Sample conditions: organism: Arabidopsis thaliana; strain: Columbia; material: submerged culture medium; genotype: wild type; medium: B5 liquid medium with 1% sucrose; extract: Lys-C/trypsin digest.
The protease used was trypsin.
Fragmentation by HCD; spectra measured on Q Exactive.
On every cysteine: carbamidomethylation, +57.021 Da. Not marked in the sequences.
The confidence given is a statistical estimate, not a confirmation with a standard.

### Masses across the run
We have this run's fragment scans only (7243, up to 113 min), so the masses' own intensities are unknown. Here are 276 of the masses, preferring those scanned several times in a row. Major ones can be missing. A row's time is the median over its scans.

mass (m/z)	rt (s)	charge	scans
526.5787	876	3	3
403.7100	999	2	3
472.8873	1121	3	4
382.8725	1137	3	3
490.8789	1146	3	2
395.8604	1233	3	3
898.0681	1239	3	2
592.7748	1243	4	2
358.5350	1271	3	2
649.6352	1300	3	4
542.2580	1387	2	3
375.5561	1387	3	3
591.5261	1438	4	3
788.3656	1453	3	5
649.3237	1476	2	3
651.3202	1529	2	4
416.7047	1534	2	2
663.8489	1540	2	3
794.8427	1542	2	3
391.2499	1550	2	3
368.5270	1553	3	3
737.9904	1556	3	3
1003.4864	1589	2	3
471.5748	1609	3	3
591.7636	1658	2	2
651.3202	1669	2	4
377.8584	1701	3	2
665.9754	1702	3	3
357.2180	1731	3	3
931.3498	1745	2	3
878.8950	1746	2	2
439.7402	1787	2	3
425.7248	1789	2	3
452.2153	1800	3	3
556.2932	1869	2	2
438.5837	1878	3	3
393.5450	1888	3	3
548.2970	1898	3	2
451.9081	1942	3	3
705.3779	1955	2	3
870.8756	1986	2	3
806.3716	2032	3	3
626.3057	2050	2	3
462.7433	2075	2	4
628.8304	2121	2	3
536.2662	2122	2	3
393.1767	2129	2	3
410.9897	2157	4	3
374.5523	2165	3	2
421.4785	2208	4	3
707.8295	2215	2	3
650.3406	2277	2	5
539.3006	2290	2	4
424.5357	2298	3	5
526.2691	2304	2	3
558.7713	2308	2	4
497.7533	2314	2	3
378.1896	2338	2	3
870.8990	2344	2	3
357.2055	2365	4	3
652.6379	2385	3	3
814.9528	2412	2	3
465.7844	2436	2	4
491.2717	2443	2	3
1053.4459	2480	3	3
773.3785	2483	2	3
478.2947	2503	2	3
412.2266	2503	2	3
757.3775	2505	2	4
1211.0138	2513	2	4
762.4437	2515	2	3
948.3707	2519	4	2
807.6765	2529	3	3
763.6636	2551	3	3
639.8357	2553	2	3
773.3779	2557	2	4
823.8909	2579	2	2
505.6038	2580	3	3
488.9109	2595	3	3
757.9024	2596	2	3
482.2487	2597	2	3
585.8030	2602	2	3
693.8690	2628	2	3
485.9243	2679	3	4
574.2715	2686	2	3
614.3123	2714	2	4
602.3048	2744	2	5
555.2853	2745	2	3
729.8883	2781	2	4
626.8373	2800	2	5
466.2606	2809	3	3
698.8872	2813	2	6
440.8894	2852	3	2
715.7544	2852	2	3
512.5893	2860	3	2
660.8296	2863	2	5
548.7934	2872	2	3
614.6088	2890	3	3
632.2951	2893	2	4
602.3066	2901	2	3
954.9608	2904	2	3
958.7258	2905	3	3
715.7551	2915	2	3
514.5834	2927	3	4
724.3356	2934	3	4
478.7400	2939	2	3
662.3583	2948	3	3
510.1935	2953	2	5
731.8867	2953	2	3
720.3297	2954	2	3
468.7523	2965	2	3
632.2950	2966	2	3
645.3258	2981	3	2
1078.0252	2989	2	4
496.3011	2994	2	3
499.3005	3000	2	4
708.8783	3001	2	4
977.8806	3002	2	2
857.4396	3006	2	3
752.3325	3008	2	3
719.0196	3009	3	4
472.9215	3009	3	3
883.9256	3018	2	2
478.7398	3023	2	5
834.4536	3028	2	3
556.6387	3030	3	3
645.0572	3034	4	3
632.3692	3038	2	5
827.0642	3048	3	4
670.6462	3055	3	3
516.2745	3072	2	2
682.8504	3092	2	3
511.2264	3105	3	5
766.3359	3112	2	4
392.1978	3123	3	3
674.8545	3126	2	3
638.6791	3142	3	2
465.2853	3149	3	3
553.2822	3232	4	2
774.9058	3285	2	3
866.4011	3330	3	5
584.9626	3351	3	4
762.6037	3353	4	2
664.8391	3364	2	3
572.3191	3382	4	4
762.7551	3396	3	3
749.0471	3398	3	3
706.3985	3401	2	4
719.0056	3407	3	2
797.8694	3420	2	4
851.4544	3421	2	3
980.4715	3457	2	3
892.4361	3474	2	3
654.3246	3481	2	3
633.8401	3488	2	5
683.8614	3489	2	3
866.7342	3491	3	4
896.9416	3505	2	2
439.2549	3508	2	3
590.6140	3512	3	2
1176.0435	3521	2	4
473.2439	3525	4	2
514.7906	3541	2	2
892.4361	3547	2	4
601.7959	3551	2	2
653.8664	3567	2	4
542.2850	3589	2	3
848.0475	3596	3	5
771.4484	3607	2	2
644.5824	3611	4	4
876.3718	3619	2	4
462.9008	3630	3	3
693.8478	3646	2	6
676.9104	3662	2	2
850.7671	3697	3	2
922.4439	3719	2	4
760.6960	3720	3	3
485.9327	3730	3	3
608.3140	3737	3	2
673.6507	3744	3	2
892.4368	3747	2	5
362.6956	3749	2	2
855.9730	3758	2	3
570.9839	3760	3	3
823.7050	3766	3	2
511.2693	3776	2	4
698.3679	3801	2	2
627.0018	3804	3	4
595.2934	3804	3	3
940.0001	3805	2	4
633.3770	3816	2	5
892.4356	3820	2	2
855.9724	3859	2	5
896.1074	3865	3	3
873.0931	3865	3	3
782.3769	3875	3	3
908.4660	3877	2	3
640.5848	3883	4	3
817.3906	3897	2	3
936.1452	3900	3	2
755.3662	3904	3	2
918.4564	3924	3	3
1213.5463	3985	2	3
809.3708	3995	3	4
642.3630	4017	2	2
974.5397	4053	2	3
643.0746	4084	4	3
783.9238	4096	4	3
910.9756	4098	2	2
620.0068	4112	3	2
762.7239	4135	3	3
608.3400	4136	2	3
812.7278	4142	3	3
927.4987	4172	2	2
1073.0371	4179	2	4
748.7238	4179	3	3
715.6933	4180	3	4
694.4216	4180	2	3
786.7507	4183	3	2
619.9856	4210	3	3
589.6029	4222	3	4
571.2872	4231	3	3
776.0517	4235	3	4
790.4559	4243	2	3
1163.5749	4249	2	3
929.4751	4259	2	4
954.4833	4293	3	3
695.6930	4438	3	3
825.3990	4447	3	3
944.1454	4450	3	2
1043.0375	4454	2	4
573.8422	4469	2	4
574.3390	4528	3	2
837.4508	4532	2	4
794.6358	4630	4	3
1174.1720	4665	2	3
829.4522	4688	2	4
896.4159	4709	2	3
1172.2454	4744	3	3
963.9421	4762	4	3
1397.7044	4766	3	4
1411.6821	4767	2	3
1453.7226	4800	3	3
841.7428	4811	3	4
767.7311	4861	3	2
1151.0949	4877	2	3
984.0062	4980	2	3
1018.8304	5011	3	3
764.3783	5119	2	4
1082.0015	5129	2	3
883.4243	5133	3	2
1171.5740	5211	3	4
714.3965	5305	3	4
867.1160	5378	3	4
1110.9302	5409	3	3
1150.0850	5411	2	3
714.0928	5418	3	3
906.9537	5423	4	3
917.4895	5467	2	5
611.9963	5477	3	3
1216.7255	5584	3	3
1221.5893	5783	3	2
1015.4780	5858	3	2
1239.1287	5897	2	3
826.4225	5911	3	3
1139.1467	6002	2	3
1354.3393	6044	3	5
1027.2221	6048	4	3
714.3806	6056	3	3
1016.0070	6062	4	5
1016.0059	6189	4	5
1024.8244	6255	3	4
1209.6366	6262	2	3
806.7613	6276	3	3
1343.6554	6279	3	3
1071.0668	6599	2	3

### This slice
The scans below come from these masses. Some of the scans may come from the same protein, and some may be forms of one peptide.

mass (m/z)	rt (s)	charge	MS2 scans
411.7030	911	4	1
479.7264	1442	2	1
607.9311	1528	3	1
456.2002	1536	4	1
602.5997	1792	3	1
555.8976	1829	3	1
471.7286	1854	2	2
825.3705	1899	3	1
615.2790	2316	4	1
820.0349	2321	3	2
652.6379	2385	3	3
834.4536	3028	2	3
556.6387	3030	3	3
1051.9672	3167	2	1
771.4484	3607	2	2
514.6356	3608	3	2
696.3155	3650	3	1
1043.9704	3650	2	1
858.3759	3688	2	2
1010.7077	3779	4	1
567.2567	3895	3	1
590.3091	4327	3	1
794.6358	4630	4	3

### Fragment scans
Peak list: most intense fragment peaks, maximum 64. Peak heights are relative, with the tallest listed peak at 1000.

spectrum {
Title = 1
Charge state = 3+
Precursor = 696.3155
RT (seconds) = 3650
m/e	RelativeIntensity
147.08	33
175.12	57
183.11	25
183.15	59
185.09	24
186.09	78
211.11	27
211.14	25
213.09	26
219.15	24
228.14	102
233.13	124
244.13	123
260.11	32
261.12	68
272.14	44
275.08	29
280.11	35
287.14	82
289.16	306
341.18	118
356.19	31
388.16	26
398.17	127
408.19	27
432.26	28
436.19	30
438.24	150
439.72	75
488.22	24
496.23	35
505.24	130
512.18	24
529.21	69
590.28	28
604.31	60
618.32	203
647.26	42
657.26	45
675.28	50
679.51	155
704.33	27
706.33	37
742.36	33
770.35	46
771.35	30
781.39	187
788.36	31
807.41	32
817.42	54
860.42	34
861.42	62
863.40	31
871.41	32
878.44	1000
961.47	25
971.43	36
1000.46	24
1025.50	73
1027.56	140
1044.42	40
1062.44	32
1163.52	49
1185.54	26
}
First choice: ETGQMQLNCFPYLTDNR (99%)
Source protein: Non-specific lipid transfer protein GPI-anchored 17 (LTPG17, Q8GYS8, Arabidopsis thaliana)
Fragment matches: y1 = 175.12 | internal GQ = 186.09 | b2-H2O = 213.09 | internal LN = 228.14 | internal PY-CO = 233.13 | internal QM = 260.11 | internal PY = 261.12 | y2-NH3 = 272.14 | internal NC = 275.08 | internal TGQ = 287.14 | y2 = 289.16 | internal QLN = 356.19 | internal QMQ = 388.16 | b4-H2O = 398.17 | y7++ = 439.72 | y4 = 505.24 | b5-H2O = 529.21 | internal PYLTD = 590.28 | y5 = 618.32 | b6-H2O = 657.26 | b6 = 675.28 | internal PYLTDN = 704.33 | b7-H2O = 770.35 | y6 = 781.39 | b7 = 788.36 | y7-H2O = 860.42 | y7-NH3 = 861.42 | y7 = 878.44 | y8 = 1025.50 | b9-H2O = 1044.42 | b9 = 1062.44 | y9 = 1185.54

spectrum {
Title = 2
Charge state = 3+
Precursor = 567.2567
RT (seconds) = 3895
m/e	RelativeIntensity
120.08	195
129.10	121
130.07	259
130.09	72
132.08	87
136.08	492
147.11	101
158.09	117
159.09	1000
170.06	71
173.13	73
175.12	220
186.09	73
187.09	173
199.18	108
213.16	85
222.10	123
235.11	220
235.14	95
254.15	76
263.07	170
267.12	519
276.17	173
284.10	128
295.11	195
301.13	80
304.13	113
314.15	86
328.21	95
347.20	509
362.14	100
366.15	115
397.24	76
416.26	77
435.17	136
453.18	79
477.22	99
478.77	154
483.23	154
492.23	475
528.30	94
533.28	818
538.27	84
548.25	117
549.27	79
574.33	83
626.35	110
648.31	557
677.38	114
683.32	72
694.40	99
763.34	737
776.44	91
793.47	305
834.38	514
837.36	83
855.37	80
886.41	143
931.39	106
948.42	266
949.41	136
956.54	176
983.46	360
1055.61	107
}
First choice: MYASLWNADDWATR (99%)
Source protein: Xyloglucan endotransglucosylase/hydrolase protein 24 (XTH24, P24806, Arabidopsis thaliana)
Fragment matches: immonium Y = 136.08 | y1-NH3 = 158.09 | immonium W = 159.09 | y1 = 175.12 | internal NA = 186.09 | internal YA = 235.11 | a2 = 267.12 | y2 = 276.17 | b2 = 295.11 | internal WN = 301.13 | y3 = 347.20 | b3 = 366.15 | b4-H2O = 435.17 | b4 = 453.18 | y4 = 533.28 | b5-H2O = 548.25 | y5 = 648.31 | y6 = 763.34 | y7 = 834.38 | y8-NH3 = 931.39 | y8 = 948.42

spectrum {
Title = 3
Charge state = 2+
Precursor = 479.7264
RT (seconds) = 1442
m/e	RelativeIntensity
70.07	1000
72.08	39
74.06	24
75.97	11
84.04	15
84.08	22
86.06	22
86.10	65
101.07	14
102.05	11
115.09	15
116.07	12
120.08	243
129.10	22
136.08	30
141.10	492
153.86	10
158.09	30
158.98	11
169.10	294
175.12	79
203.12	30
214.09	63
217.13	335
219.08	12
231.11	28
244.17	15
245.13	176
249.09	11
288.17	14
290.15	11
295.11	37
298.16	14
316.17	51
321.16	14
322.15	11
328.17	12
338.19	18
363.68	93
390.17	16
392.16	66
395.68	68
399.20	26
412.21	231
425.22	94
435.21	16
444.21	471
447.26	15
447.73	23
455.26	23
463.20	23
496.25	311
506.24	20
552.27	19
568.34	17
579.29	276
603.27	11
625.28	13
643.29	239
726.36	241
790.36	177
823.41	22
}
First choice: APFM(+15.99)ASYR (99%)
Source protein: Xyloglucan endotransglucosylase/hydrolase protein 24 (XTH24, P24806, Arabidopsis thaliana)
Fragment matches: immonium P = 70.07 | immonium F = 120.08 | immonium Y = 136.08 | a2 = 141.10 | y1-NH3 = 158.09 | b2 = 169.10 | y1 = 175.12 | internal PF-CO = 217.13 | internal M(+15.99)A = 219.08 | internal PF = 245.13 | a3 = 288.17 | y5-CH4SO++ = 290.15 | internal FM(+15.99) = 295.11 | b3-H2O = 298.16 | b3 = 316.17 | y2-NH3 = 321.16 | y5++ = 322.15 | y2 = 338.19 | y6-CH4SO++ = 363.68 | internal PFM(+15.99) = 392.16 | y6++ = 395.68 | b4-CH4SO = 399.20 | y7-CH4SO++ = 412.21 | y3 = 425.22 | y7-H2O++ = 435.21 | y7++ = 444.21 | p-CH4SO++ = 447.73 | b4 = 463.20 | y4 = 496.25 | y5-CH4SO = 579.29 | y5-H2O = 625.28 | y5 = 643.29 | y6-CH4SO = 726.36 | y6 = 790.36 | y7-CH4SO = 823.41

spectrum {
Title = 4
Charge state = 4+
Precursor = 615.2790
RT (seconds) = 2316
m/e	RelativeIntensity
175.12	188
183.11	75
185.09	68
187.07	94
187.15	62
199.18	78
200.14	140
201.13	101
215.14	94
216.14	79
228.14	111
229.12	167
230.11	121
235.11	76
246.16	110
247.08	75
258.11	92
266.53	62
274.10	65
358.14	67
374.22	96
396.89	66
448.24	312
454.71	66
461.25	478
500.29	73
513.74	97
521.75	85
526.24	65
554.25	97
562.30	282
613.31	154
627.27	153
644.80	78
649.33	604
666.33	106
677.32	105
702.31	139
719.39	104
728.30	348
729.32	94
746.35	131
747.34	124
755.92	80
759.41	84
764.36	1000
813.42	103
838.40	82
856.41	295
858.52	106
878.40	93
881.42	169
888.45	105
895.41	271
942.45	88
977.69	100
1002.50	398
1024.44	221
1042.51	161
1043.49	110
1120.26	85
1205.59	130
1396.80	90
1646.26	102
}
First choice: IDSKPNSNWYTQEMDSTSQAR (99%)
Source protein: Xyloglucan endotransglucosylase/hydrolase protein 24 (XTH24, P24806, Arabidopsis thaliana)
Fragment matches: y1 = 175.12 | a2 = 201.13 | internal SK = 216.14 | b2 = 229.12 | internal TQ = 230.11 | y2 = 246.16 | internal MD = 247.08 | internal QE = 258.11 | y3 = 374.22 | y4 = 461.25 | b9++ = 521.75 | y5 = 562.30 | b11-H2O++ = 644.80 | y6 = 649.33 | y7-H2O = 746.35 | y7 = 764.36 | b8 = 856.41 | y8 = 895.41 | y9 = 1024.44 | b9 = 1042.51

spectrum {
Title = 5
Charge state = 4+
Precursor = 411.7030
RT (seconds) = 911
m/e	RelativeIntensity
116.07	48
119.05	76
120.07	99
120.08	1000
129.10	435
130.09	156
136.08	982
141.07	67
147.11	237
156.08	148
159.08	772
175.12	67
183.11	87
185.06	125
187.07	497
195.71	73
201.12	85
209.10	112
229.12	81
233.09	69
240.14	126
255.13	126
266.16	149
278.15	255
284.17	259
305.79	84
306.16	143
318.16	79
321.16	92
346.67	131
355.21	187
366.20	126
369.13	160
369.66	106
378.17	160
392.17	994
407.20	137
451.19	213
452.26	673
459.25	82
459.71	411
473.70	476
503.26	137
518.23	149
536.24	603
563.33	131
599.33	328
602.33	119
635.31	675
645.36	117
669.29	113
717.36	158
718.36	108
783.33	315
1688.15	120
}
First choice: ARHGSCNYVFPAHK (99%)
Source protein: Defensin-like protein 13 (PDF1.1, P30224, Arabidopsis thaliana)
Fragment matches: immonium F = 120.08 | y1-H2O = 129.10 | y1-NH3 = 130.09 | immonium Y = 136.08 | y1 = 147.11 | internal AH = 209.10 | b5++ = 255.13 | y2-H2O = 266.16 | y2 = 284.17 | internal PAH = 306.16 | y3 = 355.21 | b7++ = 392.17 | p-H2O++++ = 407.20 | y4 = 452.26 | b8++ = 473.70 | y5 = 599.33 | b6 = 669.29 | b7 = 783.33

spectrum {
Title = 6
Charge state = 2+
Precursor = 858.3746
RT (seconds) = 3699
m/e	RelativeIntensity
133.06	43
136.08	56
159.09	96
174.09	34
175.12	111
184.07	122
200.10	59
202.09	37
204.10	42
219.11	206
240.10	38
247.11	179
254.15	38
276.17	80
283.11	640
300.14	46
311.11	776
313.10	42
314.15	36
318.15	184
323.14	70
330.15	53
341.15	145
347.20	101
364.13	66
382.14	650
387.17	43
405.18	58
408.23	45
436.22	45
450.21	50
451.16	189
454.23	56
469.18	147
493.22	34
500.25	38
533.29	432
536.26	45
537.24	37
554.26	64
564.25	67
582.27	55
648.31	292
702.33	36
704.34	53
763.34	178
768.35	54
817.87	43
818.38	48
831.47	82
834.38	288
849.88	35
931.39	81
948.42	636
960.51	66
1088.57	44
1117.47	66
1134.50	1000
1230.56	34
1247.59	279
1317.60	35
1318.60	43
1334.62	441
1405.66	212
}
Relative to scan 2, the neutral mass is about 15.99 Da heavier. Recurring here: scan 2's y1, y2, y3, y4, y5, y6, y7 and y8. Moved by the same mass: that scan's b2 to 311.11, b3 to 382.14, b4 to 469.18.
First choice: M(+15.99)YASLWNADDWATR (99%)
Source protein: Xyloglucan endotransglucosylase/hydrolase protein 24 (XTH24, P24806, Arabidopsis thaliana)
Fragment matches: immonium Y = 136.08 | immonium W = 159.09 | y1 = 175.12 | b2-CH4SO = 247.11 | y2 = 276.17 | a2 = 283.11 | b2 = 311.11 | b3-CH4SO = 318.15 | y3 = 347.20 | b3-H2O = 364.13 | b3 = 382.14 | b4-CH4SO = 405.18 | b4-H2O = 451.16 | b4 = 469.18 | y4 = 533.29 | b5-H2O = 564.25 | b5 = 582.27 | y5 = 648.31 | b6-CH4SO = 704.34 | y6 = 763.34 | b6 = 768.35 | y7 = 834.38 | y8-NH3 = 931.39 | y8 = 948.42 | y9-NH3 = 1117.47 | y9 = 1134.50 | y10-NH3 = 1230.56 | y10 = 1247.59 | y11-NH3 = 1317.60 | y11-NH3 M+1 = 1318.60 | y11 = 1334.62 | y12 = 1405.66

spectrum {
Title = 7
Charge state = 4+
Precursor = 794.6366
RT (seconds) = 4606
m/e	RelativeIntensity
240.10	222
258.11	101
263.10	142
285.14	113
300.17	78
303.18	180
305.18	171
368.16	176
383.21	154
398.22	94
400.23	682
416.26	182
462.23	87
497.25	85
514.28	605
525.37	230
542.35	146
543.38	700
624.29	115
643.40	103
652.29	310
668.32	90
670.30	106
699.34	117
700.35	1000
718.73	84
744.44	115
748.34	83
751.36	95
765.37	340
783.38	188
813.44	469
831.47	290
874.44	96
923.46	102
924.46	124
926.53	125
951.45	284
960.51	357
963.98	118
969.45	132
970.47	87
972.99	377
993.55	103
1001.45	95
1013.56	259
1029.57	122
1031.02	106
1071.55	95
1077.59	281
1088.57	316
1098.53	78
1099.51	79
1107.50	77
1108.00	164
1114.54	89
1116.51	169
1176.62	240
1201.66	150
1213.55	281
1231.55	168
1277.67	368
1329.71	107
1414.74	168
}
First choice: EQQFHLWFDPTANFHTYSILWNPQR (99%)
Source protein: Xyloglucan endotransglucosylase/hydrolase protein 24 (XTH24, P24806, Arabidopsis thaliana)
Fragment matches: b2-H2O = 240.10 | b2 = 258.11 | internal FD = 263.10 | internal FH = 285.14 | internal LW = 300.17 | y2 = 303.18 | b3-H2O = 368.16 | y3-NH3 = 383.21 | internal FHL = 398.22 | y3 = 400.23 | y4-NH3 = 497.25 | y4 = 514.28 | b5-H2O = 652.29 | internal PTANFH = 668.32 | b5 = 670.30 | y5 = 700.35 | b6-H2O = 765.37 | b6 = 783.38 | y6 = 813.44 | y15++ = 924.46 | y7 = 926.53 | b7-H2O = 951.45 | y16-H2O++ = 963.98 | b7 = 969.45 | y16++ = 972.99 | y8 = 1013.56 | b8-H2O = 1098.53 | b8-NH3 = 1099.51 | b8 = 1116.51 | y9 = 1176.62 | b9-H2O = 1213.55 | b9 = 1231.55 | y10 = 1277.67 | y11 = 1414.74

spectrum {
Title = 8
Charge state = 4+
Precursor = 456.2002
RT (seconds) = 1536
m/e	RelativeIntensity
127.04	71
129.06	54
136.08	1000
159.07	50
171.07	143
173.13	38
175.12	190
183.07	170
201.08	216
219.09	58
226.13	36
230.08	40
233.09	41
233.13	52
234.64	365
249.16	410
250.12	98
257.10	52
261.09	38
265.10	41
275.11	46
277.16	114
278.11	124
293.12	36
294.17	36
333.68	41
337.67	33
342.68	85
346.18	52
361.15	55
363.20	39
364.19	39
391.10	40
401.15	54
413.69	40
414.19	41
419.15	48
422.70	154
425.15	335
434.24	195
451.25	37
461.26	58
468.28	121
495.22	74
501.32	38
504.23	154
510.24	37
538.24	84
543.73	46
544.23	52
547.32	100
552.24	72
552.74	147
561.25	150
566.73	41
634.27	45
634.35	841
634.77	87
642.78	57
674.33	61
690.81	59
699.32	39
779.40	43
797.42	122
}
First choice: NYM(+15.99)IYNYCTDHRR (99%)
Source protein: Xyloglucan endotransglucosylase/hydrolase protein 24 (XTH24, P24806, Arabidopsis thaliana)
Fragment matches: immonium Y = 136.08 | y1 = 175.12 | y3-NH3++ = 226.13 | y3++ = 234.64 | internal IY-CO = 249.16 | a2 = 250.12 | b2-NH3 = 261.09 | internal IY = 277.16 | b2 = 278.11 | internal HR = 294.17 | y5-H2O++ = 333.68 | y5++ = 342.68 | b3-CH4SO = 361.15 | y6-H2O++ = 413.69 | y6-NH3++ = 414.19 | y6++ = 422.70 | b3 = 425.15 | y3-NH3 = 451.25 | y3 = 468.28 | y7-H2O++ = 495.22 | y7++ = 504.23 | a4 = 510.24 | b4 = 538.24 | y8-H2O++ = 552.24 | y8-NH3++ = 552.74 | y8++ = 561.25 | y9-NH3++ = 634.27 | y9++ = 642.78 | y10-NH3++ = 690.81 | y10++ = 699.32

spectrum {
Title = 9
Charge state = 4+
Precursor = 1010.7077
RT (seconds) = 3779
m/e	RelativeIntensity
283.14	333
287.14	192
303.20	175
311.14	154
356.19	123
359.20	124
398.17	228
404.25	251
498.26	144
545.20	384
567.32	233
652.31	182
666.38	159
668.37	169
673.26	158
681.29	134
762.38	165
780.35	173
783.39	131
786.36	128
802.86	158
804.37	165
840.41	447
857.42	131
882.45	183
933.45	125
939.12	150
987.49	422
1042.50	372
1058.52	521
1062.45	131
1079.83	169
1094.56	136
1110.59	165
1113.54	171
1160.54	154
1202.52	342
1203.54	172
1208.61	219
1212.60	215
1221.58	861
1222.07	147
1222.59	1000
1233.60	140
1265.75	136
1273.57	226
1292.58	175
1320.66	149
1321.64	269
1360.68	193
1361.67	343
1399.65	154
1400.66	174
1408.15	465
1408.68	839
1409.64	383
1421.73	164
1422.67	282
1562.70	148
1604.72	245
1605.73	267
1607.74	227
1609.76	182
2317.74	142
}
First choice: ETGQM(+15.99)QLNCFPYLTDNRIHTPSFACCSEVYTVGK (90%)
Source protein: Non-specific lipid transfer protein GPI-anchored 17 (LTPG17, Q8GYS8, Arabidopsis thaliana)
Fragment matches: internal TGQ = 287.14 | y3 = 303.20 | internal QLN = 356.19 | b4-H2O = 398.17 | y4 = 404.25 | b5-H2O = 545.20 | y5 = 567.32 | y6 = 666.38 | b6-H2O = 673.26 | b7-H2O = 786.36 | y14++ = 802.86 | b7 = 804.37 | y8 = 882.45 | y24+++ = 939.12 | y9 = 1042.50 | y19++ = 1113.54 | y10 = 1202.52 | y21++ = 1221.58 | y11 = 1273.57 | y24-NH3++ = 1399.65 | y24++ = 1408.15 | y14 = 1604.72 | y14 M+1 = 1605.73
Probably mixed in: FYTGETVYAFGDGLSYTK, 2+, precursor 1009.97. Ions: b2 = 311.14 | y4 = 498.26 | y6 = 668.37 | y7 = 783.39 | y8 = 840.41 | y9 = 987.49 | y10 = 1058.52 | y12 = 1320.66

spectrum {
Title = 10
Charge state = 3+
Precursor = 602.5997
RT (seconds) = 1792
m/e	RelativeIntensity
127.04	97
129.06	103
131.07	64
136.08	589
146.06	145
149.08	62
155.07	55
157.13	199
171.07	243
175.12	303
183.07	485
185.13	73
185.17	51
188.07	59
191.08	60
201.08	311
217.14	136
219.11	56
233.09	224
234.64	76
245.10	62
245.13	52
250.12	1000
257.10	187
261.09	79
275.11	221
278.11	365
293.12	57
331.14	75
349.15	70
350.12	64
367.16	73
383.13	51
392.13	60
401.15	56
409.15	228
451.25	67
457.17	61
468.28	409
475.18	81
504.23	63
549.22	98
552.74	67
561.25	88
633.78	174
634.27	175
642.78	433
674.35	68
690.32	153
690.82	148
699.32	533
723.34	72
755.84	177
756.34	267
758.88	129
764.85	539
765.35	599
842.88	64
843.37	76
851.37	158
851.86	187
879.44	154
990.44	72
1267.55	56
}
Relative to scan 8, this peptide measures about 15.99 Da lighter. The peaks in common include scan 8's b2, y1, y3, y3++, y7++, y8++, y9++ and y10++. Shifted by that mass: scan 8's b3 to 409.15.
First choice: NYMIYNYCTDHRR (99%)
Source protein: Xyloglucan endotransglucosylase/hydrolase protein 24 (XTH24, P24806, Arabidopsis thaliana)
Fragment matches: immonium Y = 136.08 | y1 = 175.12 | internal MI-CO = 217.14 | y3++ = 234.64 | internal MI = 245.13 | a2 = 250.12 | b2-NH3 = 261.09 | b2 = 278.11 | b3-NH3 = 392.13 | b3 = 409.15 | y3-NH3 = 451.25 | y3 = 468.28 | y7++ = 504.23 | y8-NH3++ = 552.74 | y8++ = 561.25 | y9-H2O++ = 633.78 | y9-NH3++ = 634.27 | y9++ = 642.78 | y10-H2O++ = 690.32 | y10-NH3++ = 690.82 | y10++ = 699.32 | y11-H2O++ = 755.84 | y11-H2O++ M+1 = 756.34 | y11++ = 764.85 | y11++ M+1 = 765.35

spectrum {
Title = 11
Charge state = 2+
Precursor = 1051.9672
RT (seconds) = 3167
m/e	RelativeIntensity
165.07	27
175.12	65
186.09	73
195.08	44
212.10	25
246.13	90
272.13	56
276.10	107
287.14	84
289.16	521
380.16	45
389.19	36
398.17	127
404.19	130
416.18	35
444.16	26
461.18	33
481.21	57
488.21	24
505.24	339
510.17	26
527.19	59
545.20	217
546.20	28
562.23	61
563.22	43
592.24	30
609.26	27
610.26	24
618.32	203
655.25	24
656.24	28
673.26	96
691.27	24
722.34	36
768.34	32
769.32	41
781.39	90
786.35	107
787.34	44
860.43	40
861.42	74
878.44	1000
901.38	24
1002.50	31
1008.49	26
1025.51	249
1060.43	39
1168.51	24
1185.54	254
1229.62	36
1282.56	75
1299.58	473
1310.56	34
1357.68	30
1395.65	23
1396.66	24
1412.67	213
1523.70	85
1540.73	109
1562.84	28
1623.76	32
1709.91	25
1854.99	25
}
Relative to scan 1, the neutral mass is about 16.00 Da heavier. The peaks in common include scan 1's y1, y2, y4, y5, y6, y7, y8 and y9. Moved by the same mass: scan 1's b6 to 691.27.
First choice: ETGQM(+15.99)QLNCFPYLTDNR (99%)
Source protein: Non-specific lipid transfer protein GPI-anchored 17 (LTPG17, Q8GYS8, Arabidopsis thaliana)
Fragment matches: y1 = 175.12 | internal GQ = 186.09 | y2-NH3 = 272.13 | internal QM(+15.99) = 276.10 | internal TGQ = 287.14 | y2 = 289.16 | internal M(+15.99)QL = 389.19 | b4-H2O = 398.17 | y3 = 404.19 | b4 = 416.18 | internal GQM(+15.99)Q = 461.18 | y4-NH3 = 488.21 | y4 = 505.24 | b5-H2O = 545.20 | b5 = 563.22 | y5 = 618.32 | b6-H2O = 673.26 | b6 = 691.27 | y6 = 781.39 | b7-H2O = 786.35 | b7-NH3 = 787.34 | y7-H2O = 860.43 | y7-NH3 = 861.42 | y7 = 878.44 | b8-NH3 = 901.38 | y8-NH3 = 1008.49 | y8 = 1025.51 | b9-H2O = 1060.43 | y9-NH3 = 1168.51 | y9 = 1185.54 | y10-NH3 = 1282.56 | y10 = 1299.58 | y11-NH3 = 1395.65 | y11-NH3 M+1 = 1396.66 | y11 = 1412.67 | y12-NH3 = 1523.70 | y12 = 1540.73 | y13-CH4SO = 1623.76

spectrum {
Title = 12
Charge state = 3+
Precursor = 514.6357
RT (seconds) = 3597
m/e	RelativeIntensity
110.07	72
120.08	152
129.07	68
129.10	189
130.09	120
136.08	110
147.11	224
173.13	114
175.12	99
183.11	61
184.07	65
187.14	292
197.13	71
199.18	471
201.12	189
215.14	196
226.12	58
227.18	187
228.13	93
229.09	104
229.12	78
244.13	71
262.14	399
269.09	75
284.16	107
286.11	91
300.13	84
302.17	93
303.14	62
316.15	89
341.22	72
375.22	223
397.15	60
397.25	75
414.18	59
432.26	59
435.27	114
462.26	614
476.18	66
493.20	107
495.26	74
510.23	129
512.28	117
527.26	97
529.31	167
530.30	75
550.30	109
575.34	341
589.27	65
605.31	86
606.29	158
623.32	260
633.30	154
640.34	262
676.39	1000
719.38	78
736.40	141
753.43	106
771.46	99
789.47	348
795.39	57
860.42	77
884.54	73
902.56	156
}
First choice: ILNNGQLLTLSLDK (99%)
Source protein: Xyloglucan endotransglucosylase/hydrolase protein 24 (XTH24, P24806, Arabidopsis thaliana)
Fragment matches: y1-H2O = 129.10 | y1-NH3 = 130.09 | y1 = 147.11 | internal LS-CO = 173.13 | internal LS-H2O = 183.11 | internal LT-CO = 187.14 | internal LT-H2O = 197.13 | a2 = 199.18 | internal LS = 201.12 | internal LT = 215.14 | b2 = 227.18 | internal LN = 228.13 | internal NN = 229.09 | internal LD = 229.12 | y2-H2O = 244.13 | y2 = 262.14 | internal TLS-H2O = 284.16 | internal NNG = 286.11 | internal NGQ = 300.13 | internal TLS = 302.17 | internal SLD = 316.15 | b3 = 341.22 | y3 = 375.22 | internal NNGQ = 414.18 | y4 = 462.26 | b5-NH3 = 495.26 | b5 = 512.28 | y5 = 575.34 | b6-NH3 = 623.32 | b6 = 640.34 | y6 = 676.39 | b7-NH3 = 736.40 | b7 = 753.43 | y7-H2O = 771.46 | y7 = 789.47 | y8-H2O = 884.54 | y8 = 902.56

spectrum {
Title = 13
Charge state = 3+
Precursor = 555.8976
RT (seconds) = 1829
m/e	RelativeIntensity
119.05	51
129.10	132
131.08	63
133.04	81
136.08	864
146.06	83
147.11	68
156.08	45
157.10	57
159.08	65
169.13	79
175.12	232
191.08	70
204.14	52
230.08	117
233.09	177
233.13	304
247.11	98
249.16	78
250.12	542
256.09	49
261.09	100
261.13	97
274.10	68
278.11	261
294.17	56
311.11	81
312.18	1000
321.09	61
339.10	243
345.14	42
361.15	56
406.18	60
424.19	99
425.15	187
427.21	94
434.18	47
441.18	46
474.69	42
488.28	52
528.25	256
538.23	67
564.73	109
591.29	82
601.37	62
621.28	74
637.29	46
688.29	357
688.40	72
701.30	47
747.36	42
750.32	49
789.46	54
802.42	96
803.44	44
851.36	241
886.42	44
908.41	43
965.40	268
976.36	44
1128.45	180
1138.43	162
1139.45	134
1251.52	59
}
Compared with scan 8, the neutral mass is about 156.10 Da lighter. The peaks in common include that scan's b2, b3, b4 and y1. Shifted by that mass, divided by the ion's charge: scan 8's y3 to 312.18 (y2 here), y9++ to 564.73 (y8++ here), y10++ to 621.28 (y9++ here).
First choice: NYM(+15.99)IYNYCTDHR (99%)
Source protein: Xyloglucan endotransglucosylase/hydrolase protein 24 (XTH24, P24806, Arabidopsis thaliana)
Fragment matches: immonium C(cam) = 133.04 | immonium Y = 136.08 | y1 = 175.12 | internal M(+15.99)I-CO = 233.13 | a2 = 250.12 | b2-NH3 = 261.09 | internal M(+15.99)I = 261.13 | b2 = 278.11 | y2-H2O = 294.17 | internal YM(+15.99) = 311.11 | y2 = 312.18 | b3-CH4SO = 361.15 | internal YM(+15.99)I = 424.19 | b3 = 425.15 | y3 = 427.21 | internal YNY = 441.18 | y7-NH3++ = 474.69 | y4 = 528.25 | b4 = 538.23 | y8++ = 564.73 | y9++ = 621.28 | y5 = 688.29 | b5 = 701.30 | y6 = 851.36 | y7 = 965.40 | y8 = 1128.45 | b8 = 1138.43

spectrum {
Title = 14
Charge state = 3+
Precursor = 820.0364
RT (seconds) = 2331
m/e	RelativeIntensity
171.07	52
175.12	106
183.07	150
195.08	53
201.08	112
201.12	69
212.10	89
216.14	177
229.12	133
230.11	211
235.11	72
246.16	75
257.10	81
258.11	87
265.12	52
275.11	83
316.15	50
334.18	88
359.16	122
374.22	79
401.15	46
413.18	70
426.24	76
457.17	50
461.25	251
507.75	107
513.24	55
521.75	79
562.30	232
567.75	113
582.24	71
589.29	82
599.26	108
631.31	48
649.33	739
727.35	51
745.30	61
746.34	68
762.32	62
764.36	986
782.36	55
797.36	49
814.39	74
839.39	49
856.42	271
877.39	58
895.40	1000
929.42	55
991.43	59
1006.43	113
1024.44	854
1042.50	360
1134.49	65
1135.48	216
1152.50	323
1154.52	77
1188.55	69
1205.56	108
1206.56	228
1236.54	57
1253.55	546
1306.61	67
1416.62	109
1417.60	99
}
The same neutral mass as scan 4, at another charge and at about the same time. Shared peaks include that scan's y2, y3, y4, y5, y6, y7, y8 and y9.
First choice: IDSKPNSNWYTQEMDSTSQAR (99%)
Source protein: Xyloglucan endotransglucosylase/hydrolase protein 24 (XTH24, P24806, Arabidopsis thaliana)
Fragment matches: y1 = 175.12 | a2 = 201.12 | internal PN = 212.10 | internal SK = 216.14 | b2 = 229.12 | internal TQ = 230.11 | y2 = 246.16 | internal QE = 258.11 | internal YT = 265.12 | b3 = 316.15 | internal TQE = 359.16 | y3 = 374.22 | internal PNSN = 413.18 | b4-H2O = 426.24 | y4 = 461.25 | b9-NH3++ = 513.24 | b9++ = 521.75 | y5 = 562.30 | y10-H2O++ = 567.75 | internal PNSNW = 599.26 | y6 = 649.33 | internal PNSNWY = 762.32 | y7 = 764.36 | b13++ = 782.36 | b8-NH3 = 839.39 | b8 = 856.42 | y8-H2O = 877.39 | y8 = 895.40 | y9-H2O = 1006.43 | y9 = 1024.44 | b9 = 1042.50 | y10-H2O = 1134.49 | y10-NH3 = 1135.48 | y10 = 1152.50 | b10 = 1205.56 | y11 = 1253.55 | b11 = 1306.61 | y12 = 1416.62

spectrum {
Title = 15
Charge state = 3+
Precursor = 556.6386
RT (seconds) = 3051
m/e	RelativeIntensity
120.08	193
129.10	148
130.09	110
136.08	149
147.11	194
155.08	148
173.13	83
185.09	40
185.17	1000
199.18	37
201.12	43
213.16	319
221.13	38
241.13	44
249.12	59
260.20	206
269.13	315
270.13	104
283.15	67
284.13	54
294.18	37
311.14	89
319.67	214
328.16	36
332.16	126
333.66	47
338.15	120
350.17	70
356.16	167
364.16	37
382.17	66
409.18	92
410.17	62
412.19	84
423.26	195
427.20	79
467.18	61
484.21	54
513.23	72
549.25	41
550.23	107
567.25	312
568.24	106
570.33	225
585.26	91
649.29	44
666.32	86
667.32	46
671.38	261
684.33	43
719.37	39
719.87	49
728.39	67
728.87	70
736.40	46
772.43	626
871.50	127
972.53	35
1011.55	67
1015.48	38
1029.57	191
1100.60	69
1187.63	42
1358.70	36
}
First choice: LVPGNSAGTVTTFYLK (99%)
Source protein: Xyloglucan endotransglucosylase/hydrolase protein 24 (XTH24, P24806, Arabidopsis thaliana) (or a close relative)
Fragment matches: immonium F = 120.08 | y1-H2O = 129.10 | y1-NH3 = 130.09 | immonium Y = 136.08 | y1 = 147.11 | internal PG = 155.08 | internal TV-CO = 173.13 | a2 = 185.17 | internal TV = 201.12 | b2 = 213.16 | internal TF-CO = 221.13 | internal TF = 249.12 | y2 = 260.20 | internal PGN = 269.13 | internal FY-CO = 283.15 | internal FY = 311.14 | internal TTF-H2O = 332.16 | internal TTF = 350.17 | internal PGNS = 356.16 | internal TFY = 412.19 | y3 = 423.26 | internal PGNSA = 427.20 | internal PGNSAG = 484.21 | internal TTFY = 513.23 | y4 = 570.33 | y5 = 671.38 | y14-H2O++ = 719.37 | y14-NH3++ = 719.87 | y14++ = 728.39 | y6 = 772.43 | y7 = 871.50 | y8 = 972.53 | y9-H2O = 1011.55 | y9 = 1029.57 | y10 = 1100.60 | y11 = 1187.63 | y13 = 1358.70

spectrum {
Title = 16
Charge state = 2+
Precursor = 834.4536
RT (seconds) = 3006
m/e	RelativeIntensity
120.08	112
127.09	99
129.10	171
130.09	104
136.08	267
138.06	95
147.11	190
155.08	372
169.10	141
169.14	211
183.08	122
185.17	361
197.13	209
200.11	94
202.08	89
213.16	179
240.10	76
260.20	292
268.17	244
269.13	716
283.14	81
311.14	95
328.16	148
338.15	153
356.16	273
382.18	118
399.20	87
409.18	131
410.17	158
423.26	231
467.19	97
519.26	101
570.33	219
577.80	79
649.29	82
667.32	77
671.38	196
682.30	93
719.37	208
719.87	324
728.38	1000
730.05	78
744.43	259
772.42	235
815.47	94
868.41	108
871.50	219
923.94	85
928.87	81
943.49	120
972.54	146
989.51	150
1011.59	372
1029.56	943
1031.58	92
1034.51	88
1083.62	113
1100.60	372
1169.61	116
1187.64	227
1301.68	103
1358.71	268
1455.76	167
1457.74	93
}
The same neutral mass as scan 15, at another charge. The peaks in common include scan 15's y6, y7, y8, y9, y10, y11, y13 and y14++.
First choice: LVPGNSAGTVTTFYLK (99%)
Source protein: Xyloglucan endotransglucosylase/hydrolase protein 24 (XTH24, P24806, Arabidopsis thaliana) (or a close relative)
Fragment matches: immonium F = 120.08 | internal PG-CO = 127.09 | y1-H2O = 129.10 | y1-NH3 = 130.09 | immonium Y = 136.08 | y1 = 147.11 | internal PG = 155.08 | internal VP-CO = 169.14 | a2 = 185.17 | internal VP = 197.13 | internal NS = 202.08 | b2 = 213.16 | y2 = 260.20 | internal PGN = 269.13 | internal PGNS = 356.16 | y3 = 423.26 | y4 = 570.33 | y5 = 671.38 | y14-H2O++ = 719.37 | y14-NH3++ = 719.87 | y14++ = 728.38 | y6 = 772.42 | y7 = 871.50 | y8 = 972.54 | y9 = 1029.56 | y10 = 1100.60 | y11-H2O = 1169.61 | y11 = 1187.64 | y12 = 1301.68 | y13 = 1358.71 | y14 = 1455.76

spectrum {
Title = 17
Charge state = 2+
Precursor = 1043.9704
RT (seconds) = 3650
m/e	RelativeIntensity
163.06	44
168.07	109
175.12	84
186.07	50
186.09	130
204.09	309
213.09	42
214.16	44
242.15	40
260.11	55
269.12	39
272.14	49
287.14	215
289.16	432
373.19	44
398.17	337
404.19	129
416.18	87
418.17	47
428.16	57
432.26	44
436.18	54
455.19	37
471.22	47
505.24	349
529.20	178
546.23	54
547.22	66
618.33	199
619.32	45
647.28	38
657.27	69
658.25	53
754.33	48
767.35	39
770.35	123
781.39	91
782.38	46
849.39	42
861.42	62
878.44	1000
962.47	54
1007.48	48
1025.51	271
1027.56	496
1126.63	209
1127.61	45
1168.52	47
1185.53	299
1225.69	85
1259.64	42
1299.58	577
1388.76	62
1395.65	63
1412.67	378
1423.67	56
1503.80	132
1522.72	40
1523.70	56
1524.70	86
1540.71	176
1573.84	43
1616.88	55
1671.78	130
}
The same neutral mass as scan 1, at another charge and at about the same time. The peaks in common include that scan's y1, y2, y4, y5, y6, y7, y8 and y9.
First choice: ETGQMQLNCFPYLTDNR (99%)
Source protein: Non-specific lipid transfer protein GPI-anchored 17 (LTPG17, Q8GYS8, Arabidopsis thaliana)
Fragment matches: y1 = 175.12 | internal GQ = 186.09 | b2-H2O = 213.09 | internal QL-CO = 214.16 | internal QL = 242.15 | internal QM = 260.11 | y2-NH3 = 272.14 | internal TGQ = 287.14 | y2 = 289.16 | internal MQL = 373.19 | b4-H2O = 398.17 | y3 = 404.19 | b4 = 416.18 | y4 = 505.24 | b5-H2O = 529.20 | b5 = 547.22 | y5 = 618.33 | b6-H2O = 657.27 | b6-NH3 = 658.25 | b7-H2O = 770.35 | y6 = 781.39 | y7-NH3 = 861.42 | y7 = 878.44 | y8 = 1025.51 | y9-NH3 = 1168.52 | y9 = 1185.53 | y10 = 1299.58 | y11-NH3 = 1395.65 | y11 = 1412.67 | y12-H2O = 1522.72 | y12-NH3 = 1523.70 | y12-NH3 M+1 = 1524.70 | y12 = 1540.71 | y13 = 1671.78

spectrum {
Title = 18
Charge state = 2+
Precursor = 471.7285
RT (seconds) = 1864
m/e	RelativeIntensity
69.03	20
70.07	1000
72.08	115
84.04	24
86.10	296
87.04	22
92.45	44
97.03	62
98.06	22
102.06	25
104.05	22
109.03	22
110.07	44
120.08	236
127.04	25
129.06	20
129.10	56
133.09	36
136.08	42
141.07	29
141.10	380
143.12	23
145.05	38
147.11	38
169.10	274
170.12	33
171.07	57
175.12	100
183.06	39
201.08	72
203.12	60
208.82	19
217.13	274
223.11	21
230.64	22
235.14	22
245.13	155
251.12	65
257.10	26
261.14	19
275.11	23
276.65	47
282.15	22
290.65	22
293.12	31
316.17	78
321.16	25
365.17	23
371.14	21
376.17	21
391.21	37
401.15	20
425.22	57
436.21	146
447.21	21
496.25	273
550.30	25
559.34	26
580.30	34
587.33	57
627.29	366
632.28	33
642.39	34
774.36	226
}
Compared with scan 3, the neutral mass is about 16.00 Da lighter. The peaks in common include scan 3's b2, b3, y1, y3 and y4. Shifted by that mass, divided by the ion's charge: scan 3's b4 to 447.21, y5 to 627.29, y6 to 774.36, y7++ to 436.21.
First choice: APFMASYR (99%)
Source protein: Xyloglucan endotransglucosylase/hydrolase protein 24 (XTH24, P24806, Arabidopsis thaliana)
Fragment matches: immonium P = 70.07 | immonium M = 104.05 | immonium F = 120.08 | immonium Y = 136.08 | a2 = 141.10 | b2 = 169.10 | y1 = 175.12 | internal PF-CO = 217.13 | internal PF = 245.13 | b3 = 316.17 | y2-NH3 = 321.16 | internal PFM = 376.17 | y3 = 425.22 | y7++ = 436.21 | b4 = 447.21 | y4 = 496.25 | y5 = 627.29 | y6 = 774.36

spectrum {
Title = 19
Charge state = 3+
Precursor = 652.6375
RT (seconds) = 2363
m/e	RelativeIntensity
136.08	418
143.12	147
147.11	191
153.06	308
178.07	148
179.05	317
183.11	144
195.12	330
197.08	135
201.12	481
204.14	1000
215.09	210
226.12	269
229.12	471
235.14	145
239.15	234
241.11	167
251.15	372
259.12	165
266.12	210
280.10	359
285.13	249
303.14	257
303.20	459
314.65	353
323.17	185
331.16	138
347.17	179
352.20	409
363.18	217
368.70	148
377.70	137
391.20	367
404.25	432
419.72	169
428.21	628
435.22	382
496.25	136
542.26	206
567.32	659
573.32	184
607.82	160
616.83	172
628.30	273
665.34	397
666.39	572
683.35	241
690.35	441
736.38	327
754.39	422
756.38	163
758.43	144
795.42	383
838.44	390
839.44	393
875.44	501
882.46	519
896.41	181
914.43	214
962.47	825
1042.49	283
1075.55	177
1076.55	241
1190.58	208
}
Against scan 9, this peptide measures about 2083.91 Da lighter. The peaks in common include that scan's y3, y4, y5, y6, y8 and y9.
First choice: IHTPSFACCSEVYTVGK (99%)
Source protein: Non-specific lipid transfer protein GPI-anchored 17 (LTPG17, Q8GYS8, Arabidopsis thaliana)
Fragment matches: immonium Y = 136.08 | y1 = 147.11 | y2 = 204.14 | b2 = 251.15 | y3 = 303.20 | b3 = 352.20 | b7-H2O++ = 368.70 | b7++ = 377.70 | y4 = 404.25 | y5 = 567.32 | b6-H2O = 665.34 | y6 = 666.39 | b6 = 683.35 | b7-H2O = 736.38 | b7 = 754.39 | y7 = 795.42 | y8 = 882.46 | b8-H2O = 896.41 | b8 = 914.43 | y9 = 1042.49

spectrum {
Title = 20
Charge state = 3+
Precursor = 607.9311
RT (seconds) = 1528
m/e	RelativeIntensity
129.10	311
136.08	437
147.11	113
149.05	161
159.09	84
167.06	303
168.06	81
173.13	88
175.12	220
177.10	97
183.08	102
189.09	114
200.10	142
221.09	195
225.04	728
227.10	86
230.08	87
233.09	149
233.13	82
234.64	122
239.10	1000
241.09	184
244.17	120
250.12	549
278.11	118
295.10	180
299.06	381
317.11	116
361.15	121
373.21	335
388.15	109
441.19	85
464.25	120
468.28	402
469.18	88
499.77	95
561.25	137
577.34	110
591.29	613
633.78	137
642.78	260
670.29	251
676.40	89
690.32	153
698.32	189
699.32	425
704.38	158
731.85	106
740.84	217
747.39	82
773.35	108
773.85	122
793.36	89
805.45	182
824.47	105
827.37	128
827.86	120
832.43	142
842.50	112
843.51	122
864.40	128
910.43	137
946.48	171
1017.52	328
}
The same neutral mass as scan 8, at another charge and at about the same time. Shared peaks include that scan's b2, y1, y3, y3++, y8++, y9++ and y10++.
First choice: NYM(+15.99)IYNYCTDHRR (99%)
Source protein: Xyloglucan endotransglucosylase/hydrolase protein 24 (XTH24, P24806, Arabidopsis thaliana)
Fragment matches: immonium Y = 136.08 | y1 = 175.12 | y3++ = 234.64 | a2 = 250.12 | b2 = 278.11 | b3-CH4SO = 361.15 | y3 = 468.28 | y8++ = 561.25 | y9-H2O++ = 633.78 | y9++ = 642.78 | y10-H2O++ = 690.32 | y10++ = 699.32 | y6-NH3 = 827.37

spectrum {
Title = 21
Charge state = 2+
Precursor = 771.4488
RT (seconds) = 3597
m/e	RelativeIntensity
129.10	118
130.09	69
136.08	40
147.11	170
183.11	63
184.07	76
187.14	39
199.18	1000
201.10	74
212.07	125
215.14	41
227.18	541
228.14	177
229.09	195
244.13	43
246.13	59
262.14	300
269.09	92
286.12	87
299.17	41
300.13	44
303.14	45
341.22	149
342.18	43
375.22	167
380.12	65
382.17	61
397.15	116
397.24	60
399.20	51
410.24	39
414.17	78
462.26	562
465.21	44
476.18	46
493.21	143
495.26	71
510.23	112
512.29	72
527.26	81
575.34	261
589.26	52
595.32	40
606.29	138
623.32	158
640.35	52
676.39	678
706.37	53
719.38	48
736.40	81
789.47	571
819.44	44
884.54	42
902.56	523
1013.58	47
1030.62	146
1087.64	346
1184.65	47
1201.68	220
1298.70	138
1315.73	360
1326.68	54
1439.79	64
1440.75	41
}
The same neutral mass as scan 12, at another charge and at about the same time. Recurring here: that scan's y1, y2, y3, y4, y5, y6, y7 and y8.
First choice: ILNNGQLLTLSLDK (99%)
Source protein: Xyloglucan endotransglucosylase/hydrolase protein 24 (XTH24, P24806, Arabidopsis thaliana)
Fragment matches: y1-H2O = 129.10 | y1-NH3 = 130.09 | y1 = 147.11 | internal LT-CO = 187.14 | a2 = 199.18 | internal NN-CO = 201.10 | internal LT = 215.14 | b2 = 227.18 | internal LN = 228.14 | internal NN = 229.09 | y2-H2O = 244.13 | y2 = 262.14 | internal NNG = 286.12 | internal GQL = 299.17 | internal NGQ = 300.13 | b3 = 341.22 | internal LNN = 342.18 | y3 = 375.22 | internal LNNG = 399.20 | internal NNGQ = 414.17 | y4 = 462.26 | b5-NH3 = 495.26 | b5 = 512.29 | y5 = 575.34 | b6-NH3 = 623.32 | b6 = 640.35 | y6 = 676.39 | b7-NH3 = 736.40 | y7 = 789.47 | y8 = 902.56 | y9-NH3 = 1013.58 | y9 = 1030.62 | y10 = 1087.64 | y11-NH3 = 1184.65 | y11 = 1201.68 | y12-NH3 = 1298.70 | y12 = 1315.73

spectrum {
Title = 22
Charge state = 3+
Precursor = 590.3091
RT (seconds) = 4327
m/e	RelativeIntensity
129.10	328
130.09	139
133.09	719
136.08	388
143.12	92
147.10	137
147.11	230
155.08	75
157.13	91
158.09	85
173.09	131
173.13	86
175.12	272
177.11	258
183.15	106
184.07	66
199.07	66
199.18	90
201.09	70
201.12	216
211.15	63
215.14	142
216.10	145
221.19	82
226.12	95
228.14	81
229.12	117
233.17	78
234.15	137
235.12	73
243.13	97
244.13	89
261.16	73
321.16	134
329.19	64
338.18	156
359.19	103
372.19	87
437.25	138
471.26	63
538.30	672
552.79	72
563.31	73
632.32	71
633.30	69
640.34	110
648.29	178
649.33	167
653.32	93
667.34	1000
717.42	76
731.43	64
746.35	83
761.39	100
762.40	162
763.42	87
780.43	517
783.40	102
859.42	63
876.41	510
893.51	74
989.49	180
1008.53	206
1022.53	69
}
First choice: DKQEFIDIIETVYR (99%)
Source protein: Thioredoxin-like protein YLS8 (YLS8, Q9FE62, Arabidopsis thaliana)
Fragment matches: immonium Y = 136.08 | y1-NH3 = 158.09 | internal TV-CO = 173.13 | y1 = 175.12 | internal TV = 201.12 | internal IE-CO = 215.14 | b2-H2O = 226.12 | internal ID = 229.12 | internal FI-CO = 233.17 | internal IE = 243.13 | b2 = 244.13 | internal FI = 261.16 | y2-NH3 = 321.16 | y2 = 338.18 | b3 = 372.19 | y3 = 437.25 | y4 = 538.30 | b5 = 648.29 | y5-H2O = 649.33 | y5 = 667.34 | b6 = 761.39 | y6-H2O = 762.40 | y6 = 780.43 | b7 = 876.41 | y7 = 893.51 | b8 = 989.49 | y8 = 1008.53

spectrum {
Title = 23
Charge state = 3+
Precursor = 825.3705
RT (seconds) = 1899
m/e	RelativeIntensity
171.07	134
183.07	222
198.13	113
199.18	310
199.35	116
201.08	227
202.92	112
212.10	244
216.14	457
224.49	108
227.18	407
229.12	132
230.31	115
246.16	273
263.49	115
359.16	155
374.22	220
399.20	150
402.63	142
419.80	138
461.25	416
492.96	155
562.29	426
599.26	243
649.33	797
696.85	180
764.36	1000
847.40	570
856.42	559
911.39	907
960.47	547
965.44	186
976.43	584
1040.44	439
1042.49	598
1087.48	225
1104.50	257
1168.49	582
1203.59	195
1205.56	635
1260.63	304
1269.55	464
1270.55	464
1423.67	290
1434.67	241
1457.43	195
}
Relative to scan 14, the neutral mass is about 16.00 Da heavier. The peaks in common include that scan's b9, b10, y2, y3, y4, y5, y6 and y7. Moved by the same mass: that scan's y8 to 911.39, y9 to 1040.44, y10 to 1168.49, y11 to 1269.55.
First choice: IDSKPNSNWYTQEM(+15.99)DSTSQAR (99%)
Source protein: Xyloglucan endotransglucosylase/hydrolase protein 24 (XTH24, P24806, Arabidopsis thaliana)
Fragment matches: internal SK-H2O = 198.13 | internal PN = 212.10 | internal SK = 216.14 | b2 = 229.12 | y2 = 246.16 | internal TQE = 359.16 | y3 = 374.22 | y4 = 461.25 | y5 = 562.29 | internal PNSNW = 599.26 | y6 = 649.33 | y7 = 764.36 | b8 = 856.42 | y8 = 911.39 | y9-CH4SO = 976.43 | y9 = 1040.44 | b9 = 1042.49 | y10-CH4SO = 1104.50 | y10 = 1168.49 | b10 = 1205.56 | y11 = 1269.55 | y11 M+1 = 1270.55 | b12 = 1434.67

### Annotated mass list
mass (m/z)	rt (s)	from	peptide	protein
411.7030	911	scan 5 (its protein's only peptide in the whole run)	ARHGSCNYVFPAHK	PDF1.1 (rests on one peptide)
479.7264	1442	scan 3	APFM(+15.99)ASYR	XTH24
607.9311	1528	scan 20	NYM(+15.99)IYNYCTDHRR	XTH24
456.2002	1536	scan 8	NYM(+15.99)IYNYCTDHRR	XTH24
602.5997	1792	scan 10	NYMIYNYCTDHRR	XTH24
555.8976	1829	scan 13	NYM(+15.99)IYNYCTDHR	XTH24
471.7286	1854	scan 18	APFMASYR	XTH24
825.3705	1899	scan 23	IDSKPNSNWYTQEM(+15.99)DSTSQAR	XTH24
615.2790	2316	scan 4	IDSKPNSNWYTQEMDSTSQAR	XTH24
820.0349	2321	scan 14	IDSKPNSNWYTQEMDSTSQAR	XTH24
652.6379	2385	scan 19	IHTPSFACCSEVYTVGK	LTPG17
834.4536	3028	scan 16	LVPGNSAGTVTTFYLK	XTH24 (or a close relative)
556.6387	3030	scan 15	LVPGNSAGTVTTFYLK	XTH24 (or a close relative)
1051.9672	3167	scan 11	ETGQM(+15.99)QLNCFPYLTDNR	LTPG17
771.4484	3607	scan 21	ILNNGQLLTLSLDK	XTH24
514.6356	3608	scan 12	ILNNGQLLTLSLDK	XTH24
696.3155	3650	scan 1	ETGQMQLNCFPYLTDNR	LTPG17
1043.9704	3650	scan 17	ETGQMQLNCFPYLTDNR	LTPG17
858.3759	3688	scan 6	M(+15.99)YASLWNADDWATR	XTH24
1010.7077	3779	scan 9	ETGQM(+15.99)QLNCFPYLTDNRIHTPSFACCSEVYTVGK	LTPG17
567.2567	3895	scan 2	MYASLWNADDWATR	XTH24
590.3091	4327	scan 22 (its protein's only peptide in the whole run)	DKQEFIDIIETVYR	YLS8 (rests on one peptide)
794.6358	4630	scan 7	EQQFHLWFDPTANFHTYSILWNPQR	XTH24

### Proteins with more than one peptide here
- Scans 1, 9, 11, 17 and 19: 3 peptides of Non-specific lipid transfer protein GPI-anchored 17 (LTPG17, Q8GYS8, Arabidopsis thaliana). These scans cover residues 34-67 of its 116 residues.
- Scans 2, 3, 4, 6, 7, 8, 10, 12, 13, 14, 15, 16, 18, 20, 21 and 23: 8 peptides of Xyloglucan endotransglucosylase/hydrolase protein 24 (XTH24, P24806, Arabidopsis thaliana). These scans cover residues 39-52, 75-90, 127-151, 182-195, 206-213, 217-237 and 244-256 of its 269 residues. 1 of the peptides could also come from a close relative.